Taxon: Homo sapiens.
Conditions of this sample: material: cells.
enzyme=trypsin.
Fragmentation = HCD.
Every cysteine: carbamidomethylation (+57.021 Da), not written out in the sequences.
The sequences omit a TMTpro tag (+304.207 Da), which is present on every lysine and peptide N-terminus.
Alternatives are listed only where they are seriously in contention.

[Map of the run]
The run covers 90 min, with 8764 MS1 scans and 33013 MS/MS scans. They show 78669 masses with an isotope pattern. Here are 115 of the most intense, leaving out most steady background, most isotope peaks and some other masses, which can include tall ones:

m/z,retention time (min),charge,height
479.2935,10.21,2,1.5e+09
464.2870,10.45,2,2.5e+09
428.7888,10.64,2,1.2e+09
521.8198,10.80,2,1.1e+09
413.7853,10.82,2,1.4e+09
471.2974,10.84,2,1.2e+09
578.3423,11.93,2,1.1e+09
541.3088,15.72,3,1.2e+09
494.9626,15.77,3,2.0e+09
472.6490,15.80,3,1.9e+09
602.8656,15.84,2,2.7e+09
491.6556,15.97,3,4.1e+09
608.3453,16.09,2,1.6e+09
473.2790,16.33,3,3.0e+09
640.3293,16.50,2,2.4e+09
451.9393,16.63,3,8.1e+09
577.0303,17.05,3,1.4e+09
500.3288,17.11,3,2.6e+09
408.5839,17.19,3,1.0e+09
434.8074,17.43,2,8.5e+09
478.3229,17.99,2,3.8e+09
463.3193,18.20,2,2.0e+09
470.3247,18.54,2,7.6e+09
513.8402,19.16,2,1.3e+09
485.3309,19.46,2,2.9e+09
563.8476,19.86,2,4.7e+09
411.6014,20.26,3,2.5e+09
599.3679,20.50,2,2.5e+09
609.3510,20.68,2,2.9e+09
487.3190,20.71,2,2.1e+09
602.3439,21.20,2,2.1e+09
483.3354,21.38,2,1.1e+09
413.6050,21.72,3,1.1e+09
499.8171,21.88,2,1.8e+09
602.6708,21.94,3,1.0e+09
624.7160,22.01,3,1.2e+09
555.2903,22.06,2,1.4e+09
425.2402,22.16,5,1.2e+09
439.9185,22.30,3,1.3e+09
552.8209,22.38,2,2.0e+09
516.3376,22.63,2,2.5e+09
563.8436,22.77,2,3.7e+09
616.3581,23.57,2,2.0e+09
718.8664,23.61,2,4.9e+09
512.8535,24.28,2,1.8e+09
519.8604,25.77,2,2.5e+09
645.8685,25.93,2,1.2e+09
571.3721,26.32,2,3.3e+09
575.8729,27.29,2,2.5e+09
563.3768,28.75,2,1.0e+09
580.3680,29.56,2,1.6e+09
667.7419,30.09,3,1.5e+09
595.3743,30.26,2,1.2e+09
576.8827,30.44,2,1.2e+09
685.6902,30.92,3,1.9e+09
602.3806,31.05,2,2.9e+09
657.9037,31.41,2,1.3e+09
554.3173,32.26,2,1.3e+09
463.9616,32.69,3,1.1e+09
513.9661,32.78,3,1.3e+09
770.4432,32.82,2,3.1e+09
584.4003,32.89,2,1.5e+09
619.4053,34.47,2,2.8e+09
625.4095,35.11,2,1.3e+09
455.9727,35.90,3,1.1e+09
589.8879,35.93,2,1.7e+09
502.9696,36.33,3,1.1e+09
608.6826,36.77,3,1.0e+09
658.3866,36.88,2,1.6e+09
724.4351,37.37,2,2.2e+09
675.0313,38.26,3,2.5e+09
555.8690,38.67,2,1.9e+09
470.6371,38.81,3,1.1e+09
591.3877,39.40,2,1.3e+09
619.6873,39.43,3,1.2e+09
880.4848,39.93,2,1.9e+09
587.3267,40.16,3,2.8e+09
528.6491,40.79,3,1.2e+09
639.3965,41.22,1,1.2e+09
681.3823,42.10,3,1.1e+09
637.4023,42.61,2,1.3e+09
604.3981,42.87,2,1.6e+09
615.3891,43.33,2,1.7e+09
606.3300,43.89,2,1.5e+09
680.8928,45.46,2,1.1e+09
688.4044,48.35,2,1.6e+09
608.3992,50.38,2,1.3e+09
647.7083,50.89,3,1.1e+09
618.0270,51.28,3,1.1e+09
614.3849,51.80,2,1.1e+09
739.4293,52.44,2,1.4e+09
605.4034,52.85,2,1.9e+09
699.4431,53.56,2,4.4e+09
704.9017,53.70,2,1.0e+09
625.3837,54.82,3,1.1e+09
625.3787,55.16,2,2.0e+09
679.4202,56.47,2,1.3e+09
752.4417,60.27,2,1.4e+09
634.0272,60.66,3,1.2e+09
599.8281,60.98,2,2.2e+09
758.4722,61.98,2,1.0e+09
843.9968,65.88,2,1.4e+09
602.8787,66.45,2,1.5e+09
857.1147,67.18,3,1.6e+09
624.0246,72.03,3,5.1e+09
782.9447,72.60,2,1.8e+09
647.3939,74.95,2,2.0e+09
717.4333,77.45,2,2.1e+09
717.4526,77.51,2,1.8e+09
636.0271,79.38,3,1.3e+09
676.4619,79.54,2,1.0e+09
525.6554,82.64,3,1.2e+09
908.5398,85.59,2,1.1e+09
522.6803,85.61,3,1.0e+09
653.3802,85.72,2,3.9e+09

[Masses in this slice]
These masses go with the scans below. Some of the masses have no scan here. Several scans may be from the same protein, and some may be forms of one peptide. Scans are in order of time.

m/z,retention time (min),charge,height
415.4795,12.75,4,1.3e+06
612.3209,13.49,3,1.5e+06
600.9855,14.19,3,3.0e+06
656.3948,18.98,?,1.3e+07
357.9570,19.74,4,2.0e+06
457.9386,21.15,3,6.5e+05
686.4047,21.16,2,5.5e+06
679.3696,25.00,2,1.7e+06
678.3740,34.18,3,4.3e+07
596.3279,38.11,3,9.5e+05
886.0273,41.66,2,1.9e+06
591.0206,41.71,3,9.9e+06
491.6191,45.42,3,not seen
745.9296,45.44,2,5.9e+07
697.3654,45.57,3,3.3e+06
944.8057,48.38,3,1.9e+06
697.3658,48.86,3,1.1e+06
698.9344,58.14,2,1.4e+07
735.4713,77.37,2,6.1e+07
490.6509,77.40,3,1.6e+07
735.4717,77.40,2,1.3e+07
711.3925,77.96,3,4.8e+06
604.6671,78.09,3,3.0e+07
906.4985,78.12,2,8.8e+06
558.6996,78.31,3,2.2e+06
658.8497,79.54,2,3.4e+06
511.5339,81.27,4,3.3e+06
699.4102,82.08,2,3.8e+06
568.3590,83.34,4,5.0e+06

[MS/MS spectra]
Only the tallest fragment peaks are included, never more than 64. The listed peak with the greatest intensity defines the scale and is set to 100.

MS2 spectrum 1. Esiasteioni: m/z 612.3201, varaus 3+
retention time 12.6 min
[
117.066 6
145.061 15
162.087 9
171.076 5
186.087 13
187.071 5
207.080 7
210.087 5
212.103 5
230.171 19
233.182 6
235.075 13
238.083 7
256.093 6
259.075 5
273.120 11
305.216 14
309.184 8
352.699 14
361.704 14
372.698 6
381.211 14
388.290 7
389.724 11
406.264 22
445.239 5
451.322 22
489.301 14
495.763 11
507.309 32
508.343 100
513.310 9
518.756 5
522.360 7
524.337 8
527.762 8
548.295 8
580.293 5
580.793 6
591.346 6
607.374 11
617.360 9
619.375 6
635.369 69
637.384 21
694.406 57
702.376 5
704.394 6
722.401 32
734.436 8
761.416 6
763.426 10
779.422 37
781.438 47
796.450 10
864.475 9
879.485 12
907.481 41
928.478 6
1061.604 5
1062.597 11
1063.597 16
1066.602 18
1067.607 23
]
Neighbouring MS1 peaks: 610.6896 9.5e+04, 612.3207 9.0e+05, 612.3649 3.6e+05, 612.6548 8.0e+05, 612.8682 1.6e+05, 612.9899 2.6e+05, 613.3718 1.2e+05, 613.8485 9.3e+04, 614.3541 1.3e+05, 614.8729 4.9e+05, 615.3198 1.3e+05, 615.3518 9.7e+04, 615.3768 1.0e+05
Best match: TTQSGQM[Oxidation]SGEGK 0.99
Protein: Cleavage and polyadenylation specificity factor subunit 6 (CPSF6, Q16630)
Fragment annotation: y1 = 451.322 | y2 = 508.343 | y3 = 637.384 | y4 = 694.406 | y5 = 781.438 | y6 = 928.478 | b1 = 406.264 | b2 = 507.309 | b3 = 635.369 | b4 = 722.401 | b5 = 779.422 | b6 = 907.481 | y3-H2O = 619.375 | y5-H2O = 763.426 | y6-CH4SO = 864.475 | b2-H2O = 489.301 | b3-H2O = 617.360 | b4-H2O = 704.394 | b5-H2O = 761.416 | a3 = 607.374 | a6 = 879.485 | internal-SG-CO = 117.066 | internal-SG = 145.061 | internal-GQ = 186.087 | internal-GE = 187.071 | internal-M[Oxidation]S-CO = 207.080 | internal-M[Oxidation]S = 235.075 | internal-QSG = 273.120 | whole tag = 305.216

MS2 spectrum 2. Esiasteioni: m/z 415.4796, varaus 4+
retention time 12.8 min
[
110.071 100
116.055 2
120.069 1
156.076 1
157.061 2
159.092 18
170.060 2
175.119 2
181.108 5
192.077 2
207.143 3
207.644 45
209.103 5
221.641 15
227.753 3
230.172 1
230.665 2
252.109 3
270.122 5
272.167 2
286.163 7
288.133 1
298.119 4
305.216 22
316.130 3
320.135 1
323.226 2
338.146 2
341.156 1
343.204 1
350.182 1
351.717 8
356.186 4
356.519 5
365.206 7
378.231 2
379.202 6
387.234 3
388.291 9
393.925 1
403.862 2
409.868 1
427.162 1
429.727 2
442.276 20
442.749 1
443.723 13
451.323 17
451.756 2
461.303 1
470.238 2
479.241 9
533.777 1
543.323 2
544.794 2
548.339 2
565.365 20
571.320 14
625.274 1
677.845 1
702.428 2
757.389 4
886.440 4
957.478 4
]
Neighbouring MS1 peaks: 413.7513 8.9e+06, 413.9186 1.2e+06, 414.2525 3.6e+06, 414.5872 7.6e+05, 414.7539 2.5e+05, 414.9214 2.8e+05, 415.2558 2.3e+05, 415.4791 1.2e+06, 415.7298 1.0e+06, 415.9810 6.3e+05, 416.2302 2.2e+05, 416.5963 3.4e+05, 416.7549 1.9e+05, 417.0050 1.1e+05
Best match: HEWEAHNK 0.99
Protein: Spectrin beta chain, non-erythrocytic 1 (SPTBN1, Q01082)
Fragment annotation: y1 = 451.323 | y2 = 565.365 | y3 = 702.428 | y3^2 = 351.717 | y4^2 = 387.234 | y5^2 = 451.756 | y6^2 = 544.794 | b1 = 442.276 | b1^2 = 221.641 | b2 = 571.320 | b2^2 = 286.163 | b3 = 757.389 | b3^2 = 379.202 | b4 = 886.440 | b4^2 = 443.723 | b5 = 957.478 | b5^2 = 479.241 | y2-NH3 = 548.339 | y3-NH3^2 = 343.204 | y5-H2O^2 = 442.749 | b5-H2O^2 = 470.238 | a2 = 543.323 | internal-AH-CO = 181.108 | internal-AH = 209.103 | internal-HN = 252.109 | internal-EW-CO = 288.133 | internal-EW-H2O = 298.119 | internal-EW = 316.130 | internal-EAH-H2O = 320.135 | internal-EAH = 338.146 | immonium H = 110.071 | immonium W = 159.092 | whole tag = 305.216

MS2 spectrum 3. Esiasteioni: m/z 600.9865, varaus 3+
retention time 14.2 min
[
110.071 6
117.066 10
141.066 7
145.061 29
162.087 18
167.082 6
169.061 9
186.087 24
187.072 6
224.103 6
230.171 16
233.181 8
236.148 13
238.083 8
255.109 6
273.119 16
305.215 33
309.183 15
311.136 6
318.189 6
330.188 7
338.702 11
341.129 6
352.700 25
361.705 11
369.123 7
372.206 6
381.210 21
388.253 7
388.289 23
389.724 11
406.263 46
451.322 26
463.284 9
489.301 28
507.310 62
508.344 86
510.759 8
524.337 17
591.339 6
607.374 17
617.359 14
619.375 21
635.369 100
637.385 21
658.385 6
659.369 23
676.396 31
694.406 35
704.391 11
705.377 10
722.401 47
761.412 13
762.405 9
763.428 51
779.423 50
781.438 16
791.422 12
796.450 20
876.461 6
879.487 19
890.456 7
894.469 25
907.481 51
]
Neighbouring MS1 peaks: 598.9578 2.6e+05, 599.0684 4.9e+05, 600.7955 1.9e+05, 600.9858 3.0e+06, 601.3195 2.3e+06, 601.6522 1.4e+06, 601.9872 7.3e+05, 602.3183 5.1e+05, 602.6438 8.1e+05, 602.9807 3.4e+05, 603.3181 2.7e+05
Best match: unidentified

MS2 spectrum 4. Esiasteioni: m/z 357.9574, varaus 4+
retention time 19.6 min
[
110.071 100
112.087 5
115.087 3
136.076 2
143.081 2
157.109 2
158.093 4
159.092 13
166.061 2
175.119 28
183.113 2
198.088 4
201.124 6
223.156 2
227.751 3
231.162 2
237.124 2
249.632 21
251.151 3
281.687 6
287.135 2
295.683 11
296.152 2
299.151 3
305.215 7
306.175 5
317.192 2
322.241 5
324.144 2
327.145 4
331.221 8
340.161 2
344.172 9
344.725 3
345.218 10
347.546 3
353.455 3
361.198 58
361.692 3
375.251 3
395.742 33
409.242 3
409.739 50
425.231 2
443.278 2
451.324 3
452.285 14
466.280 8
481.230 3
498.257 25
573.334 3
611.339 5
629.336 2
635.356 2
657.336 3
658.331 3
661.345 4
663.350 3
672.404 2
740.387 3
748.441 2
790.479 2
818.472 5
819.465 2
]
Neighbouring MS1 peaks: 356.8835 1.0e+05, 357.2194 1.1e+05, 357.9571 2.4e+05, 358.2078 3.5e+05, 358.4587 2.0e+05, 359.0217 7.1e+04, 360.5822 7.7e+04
Best match: REVELHWR 0.99
Protein: MAP kinase-activated protein kinase 2 (MAPKAPK2, P49137)
Fragment annotation: y1 = 175.119 | y2 = 361.198 | y3 = 498.257 | y3^2 = 249.632 | y4 = 611.339 | y4^2 = 306.175 | y5 = 740.387 | b1^2 = 231.162 | b2^2 = 295.683 | b3^2 = 345.218 | b4 = 818.472 | b4^2 = 409.739 | b5^2 = 466.280 | y1-H2O = 157.109 | y1-NH3 = 158.093 | y2-NH3 = 344.172 | y3-NH3 = 481.230 | y5-H2O^2 = 361.692 | b2-NH3 = 573.334 | b3-NH3 = 672.404 | a4 = 790.479 | p-H2O^4 = 353.455 | internal-LH-CO = 223.156 | internal-LH = 251.151 | internal-HW-CO = 296.152 | internal-HW = 324.144 | immonium H = 110.071 | immonium R-NH3 = 112.087 | immonium W = 159.092 | whole tag = 305.215

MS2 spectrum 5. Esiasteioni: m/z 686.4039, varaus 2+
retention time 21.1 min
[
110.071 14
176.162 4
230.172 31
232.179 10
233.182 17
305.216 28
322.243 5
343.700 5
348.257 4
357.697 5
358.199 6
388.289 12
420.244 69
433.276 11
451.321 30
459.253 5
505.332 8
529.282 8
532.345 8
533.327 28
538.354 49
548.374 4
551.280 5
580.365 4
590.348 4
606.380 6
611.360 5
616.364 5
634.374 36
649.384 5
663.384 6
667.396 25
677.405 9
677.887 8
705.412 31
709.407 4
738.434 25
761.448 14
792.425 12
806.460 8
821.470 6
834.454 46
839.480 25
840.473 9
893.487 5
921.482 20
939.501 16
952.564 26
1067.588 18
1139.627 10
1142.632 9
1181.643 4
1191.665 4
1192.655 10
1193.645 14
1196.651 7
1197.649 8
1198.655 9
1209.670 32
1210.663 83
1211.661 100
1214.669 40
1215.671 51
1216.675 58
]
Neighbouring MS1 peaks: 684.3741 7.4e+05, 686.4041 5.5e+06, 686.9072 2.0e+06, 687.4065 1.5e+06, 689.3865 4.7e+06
Best match: DLTAESK 0.99
Protein: Protein NEDD1 (NEDD1, Q8NHV4)
Fragment annotation: y1 = 451.321 | y2 = 538.354 | y3 = 667.396 | y4 = 738.434 | y5 = 839.480 | y6 = 952.564 | b1 = 420.244 | b2 = 533.327 | b3 = 634.374 | b4 = 705.412 | b5 = 834.454 | b6 = 921.482 | y3-H2O = 649.384 | y5-H2O = 821.470 | b3-H2O = 616.364 | a2 = 505.332 | a3 = 606.380 | a5 = 806.460 | a6 = 893.487 | p-H2O^2 = 677.405 | p-NH3^2 = 677.887 | whole tag = 305.216

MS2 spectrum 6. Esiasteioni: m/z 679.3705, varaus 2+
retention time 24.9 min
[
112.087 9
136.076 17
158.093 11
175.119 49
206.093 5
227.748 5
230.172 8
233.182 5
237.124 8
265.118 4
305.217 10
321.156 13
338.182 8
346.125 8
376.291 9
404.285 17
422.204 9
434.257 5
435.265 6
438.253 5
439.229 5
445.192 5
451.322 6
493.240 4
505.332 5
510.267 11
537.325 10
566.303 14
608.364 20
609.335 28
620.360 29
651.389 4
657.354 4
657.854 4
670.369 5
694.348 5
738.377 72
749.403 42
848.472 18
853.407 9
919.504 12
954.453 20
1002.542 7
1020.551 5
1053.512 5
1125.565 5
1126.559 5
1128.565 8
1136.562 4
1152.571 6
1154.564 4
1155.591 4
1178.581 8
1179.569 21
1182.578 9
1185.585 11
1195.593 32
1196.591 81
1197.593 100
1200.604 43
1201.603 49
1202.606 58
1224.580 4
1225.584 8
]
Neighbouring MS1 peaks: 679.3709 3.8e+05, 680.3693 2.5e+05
Best match: VTDEVATYR 0.99
Protein: Terminal nucleotidyltransferase 4B (TENT4B, Q8NDF8)
Fragment annotation: y1 = 175.119 | y2 = 338.182 | y3 = 439.229 | y4 = 510.267 | y5 = 609.335 | y6 = 738.377 | y7 = 853.407 | y8 = 954.453 | b1 = 404.285 | b2 = 505.332 | b3 = 620.360 | b4 = 749.403 | b5 = 848.472 | b6 = 919.504 | b7 = 1020.551 | y1-NH3 = 158.093 | y2-NH3 = 321.156 | y3-NH3 = 422.204 | y4-NH3 = 493.240 | b7-H2O = 1002.542 | a1 = 376.291 | p-H2O^2 = 670.369 | internal-TDE = 346.125 | internal-TDEV = 445.192 | immonium R-NH3 = 112.087 | immonium Y = 136.076 | whole tag = 305.217

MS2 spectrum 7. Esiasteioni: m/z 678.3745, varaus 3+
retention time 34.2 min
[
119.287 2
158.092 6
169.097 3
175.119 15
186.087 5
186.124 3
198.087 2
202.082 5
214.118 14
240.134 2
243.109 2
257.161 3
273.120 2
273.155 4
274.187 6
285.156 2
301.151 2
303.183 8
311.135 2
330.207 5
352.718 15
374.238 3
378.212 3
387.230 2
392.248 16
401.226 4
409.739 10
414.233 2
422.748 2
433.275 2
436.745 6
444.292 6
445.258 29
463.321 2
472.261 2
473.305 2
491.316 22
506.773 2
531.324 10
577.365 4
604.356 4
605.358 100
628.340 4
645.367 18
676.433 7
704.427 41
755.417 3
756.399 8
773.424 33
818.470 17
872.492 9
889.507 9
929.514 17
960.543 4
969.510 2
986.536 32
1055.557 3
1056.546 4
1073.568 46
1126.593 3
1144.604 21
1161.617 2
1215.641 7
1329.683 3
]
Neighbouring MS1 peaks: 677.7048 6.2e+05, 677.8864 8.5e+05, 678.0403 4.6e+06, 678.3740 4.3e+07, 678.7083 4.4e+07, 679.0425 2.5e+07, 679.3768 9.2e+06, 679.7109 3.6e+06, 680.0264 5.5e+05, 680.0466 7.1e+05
Best match: SVNVNAASGGVQNSGIVR 0.99
Protein: Protein NEDD1 (NEDD1, Q8NHV4)
Fragment annotation: y1 = 175.119 | y2 = 274.187 | y4 = 444.292 | y5 = 531.324 | y6 = 645.367 | y7 = 773.424 | y8 = 872.492 | y9 = 929.514 | y10 = 986.536 | y11 = 1073.568 | y12 = 1144.604 | y13 = 1215.641 | y14 = 1329.683 | b1 = 392.248 | b2 = 491.316 | b3 = 605.358 | b4 = 704.427 | b5 = 818.470 | b6 = 889.507 | b7 = 960.543 | b10 = 1161.617 | y1-NH3 = 158.092 | y2-NH3 = 257.161 | y6-NH3 = 628.340 | y7-H2O = 755.417 | y7-NH3 = 756.399 | y7-H2O^2 = 378.212 | y10-NH3 = 969.510 | y11-H2O = 1055.557 | y11-NH3 = 1056.546 | y12-H2O = 1126.593 | b2-H2O = 473.305 | a2 = 463.321 | a3 = 577.365 | a4 = 676.433 | internal-NA = 186.087 | internal-VN-CO = 186.124 | internal-NS = 202.082 | internal-VN = 214.118 | internal-QN = 243.109 | internal-ASGG = 273.120 | internal-VNA = 285.156 | internal-SGGV = 301.151

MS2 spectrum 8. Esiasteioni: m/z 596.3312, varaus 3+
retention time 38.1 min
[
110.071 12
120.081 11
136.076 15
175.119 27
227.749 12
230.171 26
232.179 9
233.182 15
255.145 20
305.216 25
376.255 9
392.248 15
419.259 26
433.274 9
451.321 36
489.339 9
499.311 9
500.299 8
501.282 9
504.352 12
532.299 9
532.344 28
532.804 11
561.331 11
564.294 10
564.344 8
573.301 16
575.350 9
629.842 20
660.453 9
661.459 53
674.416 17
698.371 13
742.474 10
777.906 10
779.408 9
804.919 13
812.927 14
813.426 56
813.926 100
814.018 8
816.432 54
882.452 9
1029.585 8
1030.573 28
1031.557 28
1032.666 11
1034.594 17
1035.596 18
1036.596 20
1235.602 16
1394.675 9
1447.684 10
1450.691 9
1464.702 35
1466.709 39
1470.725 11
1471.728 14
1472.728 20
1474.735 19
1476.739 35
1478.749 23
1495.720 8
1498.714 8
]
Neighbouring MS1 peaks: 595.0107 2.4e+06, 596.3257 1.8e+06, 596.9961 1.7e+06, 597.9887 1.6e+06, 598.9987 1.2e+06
Best match: no peptide assigned

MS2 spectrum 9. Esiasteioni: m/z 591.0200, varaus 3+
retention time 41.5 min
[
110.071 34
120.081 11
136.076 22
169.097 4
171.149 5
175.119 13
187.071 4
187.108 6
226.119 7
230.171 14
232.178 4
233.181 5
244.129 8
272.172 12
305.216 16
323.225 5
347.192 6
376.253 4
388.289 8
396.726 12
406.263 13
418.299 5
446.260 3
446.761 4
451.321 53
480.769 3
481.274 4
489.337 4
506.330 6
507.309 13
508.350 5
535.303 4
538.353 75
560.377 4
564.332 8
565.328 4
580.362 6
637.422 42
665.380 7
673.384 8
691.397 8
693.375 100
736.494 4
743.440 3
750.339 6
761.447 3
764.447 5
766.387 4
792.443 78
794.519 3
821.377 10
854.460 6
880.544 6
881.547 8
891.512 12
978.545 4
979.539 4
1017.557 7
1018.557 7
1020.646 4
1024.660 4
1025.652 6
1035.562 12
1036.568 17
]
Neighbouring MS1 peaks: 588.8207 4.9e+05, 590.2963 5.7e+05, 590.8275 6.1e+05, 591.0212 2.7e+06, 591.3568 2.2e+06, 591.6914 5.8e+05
Best match: TTGEVVSGVVSK 0.99
Protein: Cytoskeleton-associated protein 5 (CKAP5, Q14008)
Fragment annotation: y1 = 451.321 | y2 = 538.353 | y3 = 637.422 | y4 = 736.494 | y6 = 880.544 | b1 = 406.263 | b2 = 507.309 | b3 = 564.332 | b4 = 693.375 | b5 = 792.443 | b6 = 891.512 | b7 = 978.545 | b8 = 1035.562 | b8-H2O = 1017.557 | a4 = 665.380 | a5 = 764.447 | internal-VS-H2O = 169.097 | internal-GE = 187.071 | internal-VS = 187.108 | internal-VSG-H2O = 226.119 | internal-VSG = 244.129 | whole tag = 305.216 | b8-H2O+i = 1018.557

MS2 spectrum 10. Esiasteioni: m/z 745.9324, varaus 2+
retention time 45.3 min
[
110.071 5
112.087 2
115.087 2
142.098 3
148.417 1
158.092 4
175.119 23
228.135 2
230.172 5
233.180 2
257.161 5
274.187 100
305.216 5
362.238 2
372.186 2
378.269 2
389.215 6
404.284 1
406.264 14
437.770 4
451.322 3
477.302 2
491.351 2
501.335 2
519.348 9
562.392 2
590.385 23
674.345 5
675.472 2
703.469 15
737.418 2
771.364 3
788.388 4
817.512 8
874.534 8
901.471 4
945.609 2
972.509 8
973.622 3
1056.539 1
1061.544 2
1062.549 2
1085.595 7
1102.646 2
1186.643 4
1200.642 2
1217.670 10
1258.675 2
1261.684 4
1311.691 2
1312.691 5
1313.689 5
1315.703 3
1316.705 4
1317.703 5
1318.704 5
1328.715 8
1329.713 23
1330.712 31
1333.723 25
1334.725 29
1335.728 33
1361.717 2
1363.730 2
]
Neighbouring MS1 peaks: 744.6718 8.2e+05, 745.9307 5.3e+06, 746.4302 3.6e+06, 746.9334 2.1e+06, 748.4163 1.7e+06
Best match: TIALNGVEDVR 0.99
Protein: Mitochondrial import inner membrane translocase subunit TIM50 (TIMM50, Q3ZCQ8)
Fragment annotation: y1 = 175.119 | y2 = 274.187 | y3 = 389.215 | y6 = 674.345 | y7 = 788.388 | y8 = 901.471 | y9 = 972.509 | y10 = 1085.595 | b1 = 406.264 | b2 = 519.348 | b3 = 590.385 | b4 = 703.469 | b5 = 817.512 | b6 = 874.534 | b8 = 1102.646 | b9 = 1217.670 | y1-NH3 = 158.092 | y2-NH3 = 257.161 | y3-NH3 = 372.186 | y7-NH3 = 771.364 | b2-H2O = 501.335 | b9-NH3 = 1200.642 | a1 = 378.269 | a2 = 491.351 | a3 = 562.392 | a4 = 675.472 | p-NH3^2 = 737.418 | internal-LN = 228.135 | immonium R-NH3 = 112.087 | whole tag = 305.216

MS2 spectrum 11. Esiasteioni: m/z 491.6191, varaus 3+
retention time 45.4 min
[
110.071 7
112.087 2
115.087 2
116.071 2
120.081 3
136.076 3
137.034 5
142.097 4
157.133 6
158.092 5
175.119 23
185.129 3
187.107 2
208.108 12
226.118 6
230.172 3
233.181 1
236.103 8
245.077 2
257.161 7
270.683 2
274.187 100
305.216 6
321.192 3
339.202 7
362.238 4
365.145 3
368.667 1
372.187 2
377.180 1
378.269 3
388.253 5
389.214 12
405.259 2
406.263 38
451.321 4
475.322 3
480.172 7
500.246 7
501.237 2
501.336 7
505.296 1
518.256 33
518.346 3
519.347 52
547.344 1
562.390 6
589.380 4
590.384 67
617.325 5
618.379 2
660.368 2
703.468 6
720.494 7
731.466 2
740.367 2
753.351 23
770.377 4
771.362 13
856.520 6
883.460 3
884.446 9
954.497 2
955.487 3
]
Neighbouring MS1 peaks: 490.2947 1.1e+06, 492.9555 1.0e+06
Best match: unknown

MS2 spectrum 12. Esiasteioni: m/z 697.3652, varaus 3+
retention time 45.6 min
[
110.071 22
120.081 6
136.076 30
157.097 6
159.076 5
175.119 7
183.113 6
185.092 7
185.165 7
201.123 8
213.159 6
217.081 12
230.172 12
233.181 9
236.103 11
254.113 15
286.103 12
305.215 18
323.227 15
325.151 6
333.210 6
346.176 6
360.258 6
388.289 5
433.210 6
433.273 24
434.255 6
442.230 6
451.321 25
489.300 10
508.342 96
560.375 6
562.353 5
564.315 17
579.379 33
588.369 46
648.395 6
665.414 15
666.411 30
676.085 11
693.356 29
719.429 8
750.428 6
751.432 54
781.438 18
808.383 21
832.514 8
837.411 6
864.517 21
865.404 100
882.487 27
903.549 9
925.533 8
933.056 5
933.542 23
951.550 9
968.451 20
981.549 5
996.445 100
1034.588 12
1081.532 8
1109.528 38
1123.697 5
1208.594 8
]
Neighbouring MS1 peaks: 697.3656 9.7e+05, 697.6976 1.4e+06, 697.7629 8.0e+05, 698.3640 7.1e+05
Best match: QMEN[Deamidated]GMLVTDSAGK 0.99
Protein: Multidrug resistance-associated protein 1 (ABCC1, P33527)
Fragment annotation: y1 = 451.321 | y2 = 508.342 | y3 = 579.379 | y4 = 666.411 | y5 = 781.438 | y6 = 882.487 | y7 = 981.549 | b1 = 433.273 | b2 = 564.315 | b3 = 693.356 | b4 = 808.383 | b5 = 865.404 | b6 = 996.445 | b7 = 1109.528 | b8 = 1208.594 | y3-NH3 = 562.353 | y4-H2O = 648.395 | a5 = 837.411 | a6 = 968.451 | a7 = 1081.532 | internal-SA = 159.076 | internal-VT-H2O = 183.113 | internal-LV-CO = 185.165 | internal-VT = 201.123 | internal-LV = 213.159 | internal-TD = 217.081 | whole tag = 305.215

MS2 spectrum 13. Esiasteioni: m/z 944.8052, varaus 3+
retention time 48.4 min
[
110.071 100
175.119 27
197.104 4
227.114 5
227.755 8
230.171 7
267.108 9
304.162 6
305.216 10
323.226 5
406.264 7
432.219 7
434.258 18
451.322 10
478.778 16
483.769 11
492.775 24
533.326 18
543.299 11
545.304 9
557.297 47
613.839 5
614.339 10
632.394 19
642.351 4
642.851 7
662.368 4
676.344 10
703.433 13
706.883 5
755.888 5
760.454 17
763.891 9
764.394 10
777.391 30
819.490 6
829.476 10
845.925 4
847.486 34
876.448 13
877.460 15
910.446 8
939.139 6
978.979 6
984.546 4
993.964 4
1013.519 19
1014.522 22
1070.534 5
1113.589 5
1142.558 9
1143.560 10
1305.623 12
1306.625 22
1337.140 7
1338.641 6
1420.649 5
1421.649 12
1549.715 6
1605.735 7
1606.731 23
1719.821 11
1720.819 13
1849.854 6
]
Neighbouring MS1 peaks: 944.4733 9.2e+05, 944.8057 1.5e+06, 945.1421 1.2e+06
Best match: EVVAGSHELGQDYEHVTMLQER as its M+1 isotope 0.60; else EVVAGSHELGQ[Deamidated]DYEHVTMLQER 0.30
Deamidation and a 13C precursor both add about 1 Da.
Protein: Spectrin beta chain, non-erythrocytic 1 (SPTBN1, Q01082)
Fragment annotation (top candidate): y1 = 175.119 | y2 = 304.162 | y3 = 432.219 | y4 = 545.304 | y5 = 676.344 | y6 = 777.391 | y8 = 1013.519 | y9 = 1142.558 | y10 = 1305.623 | y11 = 1420.649 | y13 = 1605.735 | b1 = 434.258 | b2 = 533.326 | b3 = 632.394 | b4 = 703.433 | b5 = 760.454 | b6 = 847.486 | b7 = 984.546 | b7^2 = 492.775 | b8 = 1113.589 | b8^2 = 557.297 | b9^2 = 613.839 | b10^2 = 642.351 | b12^2 = 763.891 | b6-H2O = 829.476 | b7-H2O^2 = 483.769 | a1 = 406.264 | a6 = 819.490 | internal-HE = 267.108 | immonium H = 110.071 | whole tag = 305.216 | b9^2+i = 614.339 | b10^2+i = 642.851 | b12^2+i = 764.394 | y8+i = 1014.522 | y9+i = 1143.560 | y10+i = 1306.625 | y11+i = 1421.649 | y13+i = 1606.731

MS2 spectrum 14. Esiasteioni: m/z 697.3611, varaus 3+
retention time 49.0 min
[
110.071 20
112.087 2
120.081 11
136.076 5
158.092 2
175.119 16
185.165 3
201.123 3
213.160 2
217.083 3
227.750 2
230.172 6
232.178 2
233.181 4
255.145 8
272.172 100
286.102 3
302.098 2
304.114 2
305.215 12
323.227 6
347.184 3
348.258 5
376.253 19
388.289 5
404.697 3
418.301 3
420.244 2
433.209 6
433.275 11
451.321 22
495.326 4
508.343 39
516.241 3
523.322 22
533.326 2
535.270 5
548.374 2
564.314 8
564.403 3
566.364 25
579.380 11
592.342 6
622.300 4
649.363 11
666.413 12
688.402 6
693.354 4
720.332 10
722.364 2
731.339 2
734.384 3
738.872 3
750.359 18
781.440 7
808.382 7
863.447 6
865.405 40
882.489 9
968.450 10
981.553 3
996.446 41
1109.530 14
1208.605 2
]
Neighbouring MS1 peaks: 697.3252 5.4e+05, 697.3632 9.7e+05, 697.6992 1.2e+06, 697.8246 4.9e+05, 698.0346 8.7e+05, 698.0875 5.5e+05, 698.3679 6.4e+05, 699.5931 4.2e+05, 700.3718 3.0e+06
Same precursor as scan 12, but 3 min later. The peaks in common include scan 12's b8, y1, y2, y3, y4, y5, y6 and y7.
Best match: QMEN[Deamidated]GMLVTDSAGK 0.99
Protein: Multidrug resistance-associated protein 1 (ABCC1, P33527)
Fragment annotation: y1 = 451.321 | y2 = 508.343 | y3 = 579.380 | y4 = 666.413 | y5 = 781.440 | y6 = 882.489 | y7 = 981.553 | b1 = 433.275 | b2 = 564.314 | b3 = 693.354 | b4 = 808.382 | b5 = 865.405 | b6 = 996.446 | b7 = 1109.530 | b8 = 1208.605 | a6 = 968.450 | internal-TDS-H2O = 286.102 | internal-EN[Deamidated]G = 302.098 | internal-TDS = 304.114 | whole tag = 305.215

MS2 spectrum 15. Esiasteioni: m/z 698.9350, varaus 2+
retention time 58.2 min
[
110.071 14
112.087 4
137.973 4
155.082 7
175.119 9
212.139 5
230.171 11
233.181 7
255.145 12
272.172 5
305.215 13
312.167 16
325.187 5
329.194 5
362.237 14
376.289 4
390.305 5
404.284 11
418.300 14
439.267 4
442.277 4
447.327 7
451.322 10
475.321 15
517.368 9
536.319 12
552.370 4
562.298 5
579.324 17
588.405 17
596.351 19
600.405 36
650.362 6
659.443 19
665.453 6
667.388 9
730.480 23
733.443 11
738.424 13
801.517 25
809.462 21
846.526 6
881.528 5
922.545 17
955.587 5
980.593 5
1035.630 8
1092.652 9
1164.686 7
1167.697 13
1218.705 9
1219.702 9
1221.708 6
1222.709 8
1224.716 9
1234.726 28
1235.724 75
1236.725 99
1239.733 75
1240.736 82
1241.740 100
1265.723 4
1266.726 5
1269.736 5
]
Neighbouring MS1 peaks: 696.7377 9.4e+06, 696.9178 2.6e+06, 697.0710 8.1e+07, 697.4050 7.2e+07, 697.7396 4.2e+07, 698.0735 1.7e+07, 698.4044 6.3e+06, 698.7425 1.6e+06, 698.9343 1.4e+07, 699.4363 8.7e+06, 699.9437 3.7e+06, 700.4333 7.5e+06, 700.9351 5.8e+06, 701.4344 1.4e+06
Best match: GLLAAAPGLGPR 0.99
Protein: Uncharacterized protein CXorf38 (CXorf38, Q8TB03)
Fragment annotation: y1 = 175.119 | y2 = 272.172 | y3 = 329.194 | y4 = 442.277 | y6 = 596.351 | y7 = 667.388 | y8 = 738.424 | y9 = 809.462 | y10 = 922.545 | y11 = 1035.630 | b1 = 362.237 | b2 = 475.321 | b3 = 588.405 | b4 = 659.443 | b5 = 730.480 | b6 = 801.517 | b8 = 955.587 | y2-NH3 = 255.145 | y3-NH3 = 312.167 | y6-NH3 = 579.324 | y7-NH3 = 650.362 | a2 = 447.327 | internal-PGLG = 325.187 | immonium R-NH3 = 112.087 | whole tag = 305.215

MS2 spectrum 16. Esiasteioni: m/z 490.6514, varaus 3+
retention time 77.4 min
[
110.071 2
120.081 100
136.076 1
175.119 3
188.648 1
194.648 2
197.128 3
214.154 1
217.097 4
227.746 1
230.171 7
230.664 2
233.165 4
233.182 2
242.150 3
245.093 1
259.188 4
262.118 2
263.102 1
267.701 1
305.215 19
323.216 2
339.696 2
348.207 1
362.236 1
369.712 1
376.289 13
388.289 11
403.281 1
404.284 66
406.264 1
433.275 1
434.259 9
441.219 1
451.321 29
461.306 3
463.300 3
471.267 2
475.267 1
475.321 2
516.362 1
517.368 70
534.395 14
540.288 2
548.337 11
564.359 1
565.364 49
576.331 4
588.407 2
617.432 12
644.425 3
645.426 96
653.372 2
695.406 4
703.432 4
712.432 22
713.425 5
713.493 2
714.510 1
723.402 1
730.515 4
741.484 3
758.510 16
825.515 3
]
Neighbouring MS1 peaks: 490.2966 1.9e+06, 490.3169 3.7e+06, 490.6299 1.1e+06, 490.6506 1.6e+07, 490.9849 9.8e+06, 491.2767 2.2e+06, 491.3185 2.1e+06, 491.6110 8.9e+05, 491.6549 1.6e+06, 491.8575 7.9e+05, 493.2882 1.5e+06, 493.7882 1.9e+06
Best match: VLQIFNK 0.99
Protein: MAP kinase-activated protein kinase 2 (MAPKAPK2, P49137)
Fragment annotation: y1 = 451.321 | y2 = 565.364 | y3 = 712.432 | y4 = 825.515 | b1 = 404.284 | b2 = 517.368 | b3 = 645.426 | b4 = 758.510 | y2-NH3 = 548.337 | y3-NH3 = 695.406 | y3-NH3^2 = 348.207 | b4-NH3 = 741.484 | a1 = 376.289 | a3 = 617.432 | a4 = 730.515 | internal-LQ-CO = 214.154 | internal-LQ = 242.150 | internal-FN = 262.118 | immonium F = 120.081 | whole tag = 305.215

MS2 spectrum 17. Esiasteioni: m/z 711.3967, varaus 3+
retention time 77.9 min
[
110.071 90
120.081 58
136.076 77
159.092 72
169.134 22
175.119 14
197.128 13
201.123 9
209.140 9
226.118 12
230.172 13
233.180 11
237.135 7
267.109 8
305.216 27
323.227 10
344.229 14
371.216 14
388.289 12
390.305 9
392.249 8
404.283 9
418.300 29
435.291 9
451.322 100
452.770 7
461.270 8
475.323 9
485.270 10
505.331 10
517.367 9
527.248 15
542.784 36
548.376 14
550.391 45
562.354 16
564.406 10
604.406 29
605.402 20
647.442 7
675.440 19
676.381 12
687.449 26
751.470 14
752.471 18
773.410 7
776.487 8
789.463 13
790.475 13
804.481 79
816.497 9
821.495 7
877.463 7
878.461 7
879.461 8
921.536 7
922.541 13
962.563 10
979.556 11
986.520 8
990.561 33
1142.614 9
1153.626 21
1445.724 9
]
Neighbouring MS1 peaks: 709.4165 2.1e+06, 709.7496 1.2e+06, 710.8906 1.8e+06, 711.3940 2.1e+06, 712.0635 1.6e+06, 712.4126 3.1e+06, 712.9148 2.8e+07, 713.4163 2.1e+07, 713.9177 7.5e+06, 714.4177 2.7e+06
Best match: IGSLEWYYEHVK 0.99
Protein: Melanophilin (MLPH, Q9BV36)
Fragment annotation: y1 = 451.322 | y2 = 550.391 | y3 = 687.449 | y3^2 = 344.229 | y4 = 816.497 | y5 = 979.556 | y6 = 1142.614 | b1 = 418.300 | b2 = 475.323 | b3 = 562.354 | b4 = 675.440 | b5 = 804.481 | b6 = 990.561 | b7 = 1153.626 | b9 = 1445.724 | a1 = 390.305 | a4 = 647.442 | a5 = 776.487 | a6 = 962.563 | internal-SL = 201.123 | internal-HV-CO = 209.140 | internal-HV = 237.135 | internal-EH = 267.109 | immonium H = 110.071 | immonium Y = 136.076 | immonium W = 159.092 | whole tag = 305.216

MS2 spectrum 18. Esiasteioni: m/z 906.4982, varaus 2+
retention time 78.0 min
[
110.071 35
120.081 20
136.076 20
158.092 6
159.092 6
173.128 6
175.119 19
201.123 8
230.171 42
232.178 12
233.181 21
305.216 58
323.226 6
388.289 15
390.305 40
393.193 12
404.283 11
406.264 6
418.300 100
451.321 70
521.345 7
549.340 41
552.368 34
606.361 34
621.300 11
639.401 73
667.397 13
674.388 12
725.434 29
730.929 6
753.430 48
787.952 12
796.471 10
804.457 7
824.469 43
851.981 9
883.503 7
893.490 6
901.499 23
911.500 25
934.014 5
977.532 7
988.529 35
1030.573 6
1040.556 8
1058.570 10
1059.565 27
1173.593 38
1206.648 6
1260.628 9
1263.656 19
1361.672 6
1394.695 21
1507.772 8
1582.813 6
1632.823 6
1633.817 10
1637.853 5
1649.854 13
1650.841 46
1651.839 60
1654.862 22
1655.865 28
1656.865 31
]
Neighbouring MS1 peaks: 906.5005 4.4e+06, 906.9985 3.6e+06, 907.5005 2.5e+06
Best match: LMGFASFDSTK 0.99
Protein: U4/U6.U5 small nuclear ribonucleoprotein 27 kDa protein (SNRNP27, Q8WVK2)
Fragment annotation: y1 = 451.321 | y2 = 552.368 | y3 = 639.401 | y5 = 901.499 | y6 = 988.529 | y7 = 1059.565 | y9 = 1263.656 | y10 = 1394.695 | b1 = 418.300 | b2 = 549.340 | b3 = 606.361 | b4 = 753.430 | b5 = 824.469 | b6 = 911.500 | b7 = 1058.570 | b8 = 1173.593 | b9 = 1260.628 | b10 = 1361.672 | b6-H2O = 893.490 | b7-H2O = 1040.556 | a1 = 390.305 | a2 = 521.345 | a4 = 725.434 | a5 = 796.471 | a6 = 883.503 | a7 = 1030.573 | immonium F = 120.081 | whole tag = 305.216

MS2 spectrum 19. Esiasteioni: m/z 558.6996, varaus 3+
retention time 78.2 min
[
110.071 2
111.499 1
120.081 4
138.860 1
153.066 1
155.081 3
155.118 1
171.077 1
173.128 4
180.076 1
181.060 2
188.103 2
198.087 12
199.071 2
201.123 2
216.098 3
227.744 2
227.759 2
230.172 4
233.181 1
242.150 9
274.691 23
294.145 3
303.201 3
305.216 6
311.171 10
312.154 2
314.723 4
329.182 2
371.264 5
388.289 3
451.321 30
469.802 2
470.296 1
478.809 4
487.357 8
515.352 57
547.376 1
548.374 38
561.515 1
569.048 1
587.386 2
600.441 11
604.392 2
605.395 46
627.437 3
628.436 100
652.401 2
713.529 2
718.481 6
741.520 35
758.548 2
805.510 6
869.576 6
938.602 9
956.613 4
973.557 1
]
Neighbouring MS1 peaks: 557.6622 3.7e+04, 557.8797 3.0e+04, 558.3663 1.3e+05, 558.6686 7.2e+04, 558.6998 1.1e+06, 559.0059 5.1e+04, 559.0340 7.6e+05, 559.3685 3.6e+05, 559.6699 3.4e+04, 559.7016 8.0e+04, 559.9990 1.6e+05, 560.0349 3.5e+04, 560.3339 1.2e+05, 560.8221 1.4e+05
Best match: PLILQSLGPK 0.99
Protein: CD2-associated protein (CD2AP, Q9Y5K6)
Fragment annotation: y1 = 451.321 | y2 = 548.374 | y2^2 = 274.691 | y3 = 605.395 | y3^2 = 303.201 | y4 = 718.481 | y5 = 805.510 | b2 = 515.352 | b3 = 628.436 | b4 = 741.520 | b5 = 869.576 | b6 = 956.613 | y3-H2O = 587.386 | b6-H2O = 938.602 | a2 = 487.357 | a3 = 600.441 | a4 = 713.529 | internal-GP = 155.081 | internal-SL-CO = 173.128 | internal-QS-CO = 188.103 | internal-QS-H2O = 198.087 | internal-SL = 201.123 | internal-QS = 216.098 | internal-LQ = 242.150 | internal-LQS-H2O = 311.171 | internal-LQS = 329.182 | whole tag = 305.216

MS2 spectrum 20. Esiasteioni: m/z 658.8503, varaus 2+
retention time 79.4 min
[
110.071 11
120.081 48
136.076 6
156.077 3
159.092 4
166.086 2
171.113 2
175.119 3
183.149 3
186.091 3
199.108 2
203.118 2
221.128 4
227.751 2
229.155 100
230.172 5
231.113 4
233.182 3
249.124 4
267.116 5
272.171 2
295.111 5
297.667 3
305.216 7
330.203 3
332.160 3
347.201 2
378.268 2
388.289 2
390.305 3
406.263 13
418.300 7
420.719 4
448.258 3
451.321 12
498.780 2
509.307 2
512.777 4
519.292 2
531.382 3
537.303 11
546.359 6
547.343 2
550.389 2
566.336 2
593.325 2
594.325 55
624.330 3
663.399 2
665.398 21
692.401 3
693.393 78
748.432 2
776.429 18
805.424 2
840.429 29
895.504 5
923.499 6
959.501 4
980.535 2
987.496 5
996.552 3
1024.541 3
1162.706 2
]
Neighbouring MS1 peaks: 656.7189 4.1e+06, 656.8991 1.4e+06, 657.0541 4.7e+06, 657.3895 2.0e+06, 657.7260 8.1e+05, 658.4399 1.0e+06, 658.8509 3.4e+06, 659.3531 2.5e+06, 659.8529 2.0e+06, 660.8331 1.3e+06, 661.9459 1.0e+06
Best match: TMGVM[Oxidation]FTPL 0.99
Protein: Eukaryotic translation initiation factor 3 subunit F (EIF3F, O00303)
Fragment annotation: y2 = 229.155 | y3 = 330.203 | b1 = 406.263 | b2 = 537.303 | b3 = 594.325 | b4 = 693.393 | b5 = 840.429 | b6 = 987.496 | b2-H2O = 519.292 | b5-CH4SO = 776.429 | b6-CH4SO = 923.499 | b7-CH4SO = 1024.541 | a1 = 378.268 | a2 = 509.307 | a3 = 566.336 | a4 = 665.398 | a6 = 959.501 | internal-TP-CO = 171.113 | internal-TP = 199.108 | internal-FT-CO = 221.128 | internal-FT-H2O = 231.113 | internal-FT = 249.124 | internal-M[Oxidation]F-CO = 267.116 | internal-M[Oxidation]F = 295.111 | immonium F = 120.081 | whole tag = 305.216

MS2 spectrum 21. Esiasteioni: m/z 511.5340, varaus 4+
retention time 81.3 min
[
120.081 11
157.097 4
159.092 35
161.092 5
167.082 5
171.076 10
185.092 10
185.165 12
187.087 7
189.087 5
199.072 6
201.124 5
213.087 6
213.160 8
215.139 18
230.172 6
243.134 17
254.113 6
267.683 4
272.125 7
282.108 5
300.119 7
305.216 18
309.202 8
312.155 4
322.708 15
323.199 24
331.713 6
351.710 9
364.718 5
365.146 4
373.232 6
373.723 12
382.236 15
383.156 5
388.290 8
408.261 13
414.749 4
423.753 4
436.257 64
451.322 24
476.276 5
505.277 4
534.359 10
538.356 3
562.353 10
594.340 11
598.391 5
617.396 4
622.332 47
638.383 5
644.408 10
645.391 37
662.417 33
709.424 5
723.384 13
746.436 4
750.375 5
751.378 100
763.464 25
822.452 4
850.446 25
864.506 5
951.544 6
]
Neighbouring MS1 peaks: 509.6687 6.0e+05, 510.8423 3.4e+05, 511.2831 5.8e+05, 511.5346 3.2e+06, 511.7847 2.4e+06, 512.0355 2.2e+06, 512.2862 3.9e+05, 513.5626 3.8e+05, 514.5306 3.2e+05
Best match: MWEVLESTTQT[Dehydrated]K 0.90
Protein: Spectrin beta chain, non-erythrocytic 1 (SPTBN1, Q01082)
Fragment annotation: y1 = 451.322 | y2 = 534.359 | y2^2 = 267.683 | y3 = 662.417 | y3^2 = 331.713 | y4 = 763.464 | y4^2 = 382.236 | y5 = 864.506 | y6 = 951.544 | y6^2 = 476.276 | b1 = 436.257 | b2 = 622.332 | b3 = 751.378 | b4 = 850.446 | y3-H2O = 644.408 | y3-NH3 = 645.391 | y3-H2O^2 = 322.708 | y3-NH3^2 = 323.199 | y4-NH3 = 746.436 | y4-H2O^2 = 373.232 | y4-NH3^2 = 373.723 | y5-H2O^2 = 423.753 | a1 = 408.261 | a2 = 594.340 | a3 = 723.384 | a4 = 822.452 | internal-ST-CO = 161.092 | internal-ST-H2O = 171.076 | internal-VL-CO = 185.165 | internal-ST = 189.087 | internal-VL = 213.160 | internal-LE-CO = 215.139 | internal-LE = 243.134 | immonium W = 159.092 | whole tag = 305.216

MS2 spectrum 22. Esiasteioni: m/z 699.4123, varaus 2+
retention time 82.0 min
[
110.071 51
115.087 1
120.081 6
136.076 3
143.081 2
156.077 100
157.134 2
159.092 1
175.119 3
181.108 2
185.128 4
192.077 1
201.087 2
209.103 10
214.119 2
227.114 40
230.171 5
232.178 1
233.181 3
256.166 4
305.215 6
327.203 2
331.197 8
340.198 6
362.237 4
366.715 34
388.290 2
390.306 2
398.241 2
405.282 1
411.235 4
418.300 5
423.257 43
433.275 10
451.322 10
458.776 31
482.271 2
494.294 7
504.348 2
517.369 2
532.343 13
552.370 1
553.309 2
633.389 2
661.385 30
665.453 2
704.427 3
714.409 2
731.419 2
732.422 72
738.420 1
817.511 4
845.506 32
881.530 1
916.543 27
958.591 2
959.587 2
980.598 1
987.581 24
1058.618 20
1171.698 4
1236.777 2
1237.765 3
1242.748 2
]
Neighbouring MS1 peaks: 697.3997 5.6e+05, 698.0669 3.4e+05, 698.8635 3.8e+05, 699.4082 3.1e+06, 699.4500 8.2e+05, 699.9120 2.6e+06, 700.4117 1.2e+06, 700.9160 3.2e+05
Best match: ARALEAAALAH 0.75; else ARAELAAALAH 0.25
The peaks leave doubt about the order of one residue pair.
Protein: MAP kinase-activated protein kinase 2 (MAPKAPK2, P49137), if the peptide is right
Fragment annotation (top candidate): y1 = 156.077 | y2 = 227.114 | y3 = 340.198 | y4 = 411.235 | y5 = 482.271 | y6 = 553.309 | b2 = 532.343 | b5 = 845.506 | b5^2 = 423.257 | b6 = 916.543 | b6^2 = 458.776 | b7 = 987.581 | b7^2 = 494.294 | b8 = 1058.618 | b9 = 1171.698 | b10 = 1242.748 | y2-H2O = 209.103 | a2 = 504.348 | a5 = 817.511 | a7 = 959.587 | internal-AA-CO = 115.087 | internal-AA = 143.081 | internal-AL-CO = 157.134 | internal-AL = 185.128 | internal-EA = 201.087 | internal-AAA = 214.119 | internal-AAL = 256.166 | immonium H = 110.071

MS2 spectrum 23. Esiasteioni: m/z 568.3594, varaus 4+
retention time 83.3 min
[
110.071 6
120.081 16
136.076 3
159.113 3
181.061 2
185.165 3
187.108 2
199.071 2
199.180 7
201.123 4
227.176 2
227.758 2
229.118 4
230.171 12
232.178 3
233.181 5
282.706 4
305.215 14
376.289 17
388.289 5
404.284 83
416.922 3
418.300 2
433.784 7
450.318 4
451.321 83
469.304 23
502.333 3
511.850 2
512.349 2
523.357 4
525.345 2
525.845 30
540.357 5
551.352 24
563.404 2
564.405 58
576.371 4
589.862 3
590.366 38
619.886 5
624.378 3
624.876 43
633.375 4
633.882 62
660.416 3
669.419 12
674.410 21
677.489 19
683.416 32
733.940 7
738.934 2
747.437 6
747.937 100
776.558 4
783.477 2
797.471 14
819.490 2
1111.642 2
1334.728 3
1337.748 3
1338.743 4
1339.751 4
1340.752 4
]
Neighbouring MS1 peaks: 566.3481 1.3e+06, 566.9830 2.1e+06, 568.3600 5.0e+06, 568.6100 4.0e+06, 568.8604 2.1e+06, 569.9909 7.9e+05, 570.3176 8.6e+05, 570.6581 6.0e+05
Best match: KEALESVEVLIK 0.99
Protein: Cytoskeleton-associated protein 5 (CKAP5, Q14008)
Fragment annotation: y1 = 451.321 | y2 = 564.405 | y2^2 = 282.706 | y3 = 677.489 | y4 = 776.558 | b2^2 = 433.784 | b3^2 = 469.304 | b4^2 = 525.845 | b5^2 = 590.366 | b6^2 = 633.882 | b7^2 = 683.416 | b8^2 = 747.937 | b9^2 = 797.471 | b6-H2O^2 = 624.876 | b7-H2O^2 = 674.410 | b8-H2O^2 = 738.934 | internal-SV-CO = 159.113 | internal-SV = 187.108 | internal-LI-CO = 199.180 | internal-VE-CO = 201.123 | internal-LI = 227.176 | internal-VE = 229.118 | whole tag = 305.215

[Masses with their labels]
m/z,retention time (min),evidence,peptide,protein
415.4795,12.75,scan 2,HEWEAHNK,SPTBN1
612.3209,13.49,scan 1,TTQSGQM[Oxidation]SGEGK,CPSF6
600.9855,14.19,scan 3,not assigned,-
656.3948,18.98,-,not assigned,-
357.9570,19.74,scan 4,REVELHWR,MAPKAPK2
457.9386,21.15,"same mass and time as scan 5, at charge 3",DLTAESK,NEDD1
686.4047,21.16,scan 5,DLTAESK,NEDD1
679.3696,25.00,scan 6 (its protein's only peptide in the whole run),VTDEVATYR,TENT4B (rests on one peptide)
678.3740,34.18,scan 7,SVNVNAASGGVQNSGIVR,NEDD1
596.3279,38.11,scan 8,not assigned,-
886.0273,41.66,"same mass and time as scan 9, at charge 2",TTGEVVSGVVSK,CKAP5
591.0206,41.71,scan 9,TTGEVVSGVVSK,CKAP5
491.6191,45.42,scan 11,not assigned,-
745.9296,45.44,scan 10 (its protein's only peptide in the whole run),TIALNGVEDVR,TIMM50 (rests on one peptide)
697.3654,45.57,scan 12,QMEN[Deamidated]GMLVTDSAGK,ABCC1
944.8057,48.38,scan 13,EVVAGSHELGQDYEHVTMLQER as its M+1 isotope (uncertain),SPTBN1
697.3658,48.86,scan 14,QMEN[Deamidated]GMLVTDSAGK,ABCC1
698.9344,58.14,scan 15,GLLAAAPGLGPR,CXorf38
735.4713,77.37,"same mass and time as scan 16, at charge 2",VLQIFNK,MAPKAPK2
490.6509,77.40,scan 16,VLQIFNK,MAPKAPK2
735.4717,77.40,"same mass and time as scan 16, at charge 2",VLQIFNK,MAPKAPK2
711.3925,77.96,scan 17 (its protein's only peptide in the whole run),IGSLEWYYEHVK,MLPH (rests on one peptide)
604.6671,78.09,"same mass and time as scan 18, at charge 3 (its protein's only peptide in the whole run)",LMGFASFDSTK,SNRNP27 (rests on one peptide)
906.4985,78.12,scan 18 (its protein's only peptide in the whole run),LMGFASFDSTK,SNRNP27 (rests on one peptide)
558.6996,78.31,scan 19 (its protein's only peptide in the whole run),PLILQSLGPK,CD2AP (rests on one peptide)
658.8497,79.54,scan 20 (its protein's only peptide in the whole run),TMGVM[Oxidation]FTPL,EIF3F (rests on one peptide)
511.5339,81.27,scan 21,MWEVLESTTQT[Dehydrated]K,SPTBN1
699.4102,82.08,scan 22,ARALEAAALAH (uncertain),"MAPKAPK2, if the peptide is right"
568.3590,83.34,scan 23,KEALESVEVLIK,CKAP5

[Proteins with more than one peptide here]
- Scans 2, 13 and 21: 3 peptides of Spectrin beta chain, non-erythrocytic 1 (SPTBN1, Q01082). These scans cover residues 1361-1372, 1718-1739 and 2208-2215 of its 2364 residues.
- Scans 4 and 16: 2 peptides of MAP kinase-activated protein kinase 2 (MAPKAPK2, P49137). These scans cover residues 78-84 and 103-110 of its 400 residues. Scan 22 may belong here too.
- Scans 5 and 7: 2 peptides of Protein NEDD1 (NEDD1, Q8NHV4). These scans cover residues 325-342 and 478-484 of its 660 residues.
- Scans 9 and 23: 2 peptides of Cytoskeleton-associated protein 5 (CKAP5, Q14008). These scans cover residues 85-96 and 297-308 of its 2032 residues.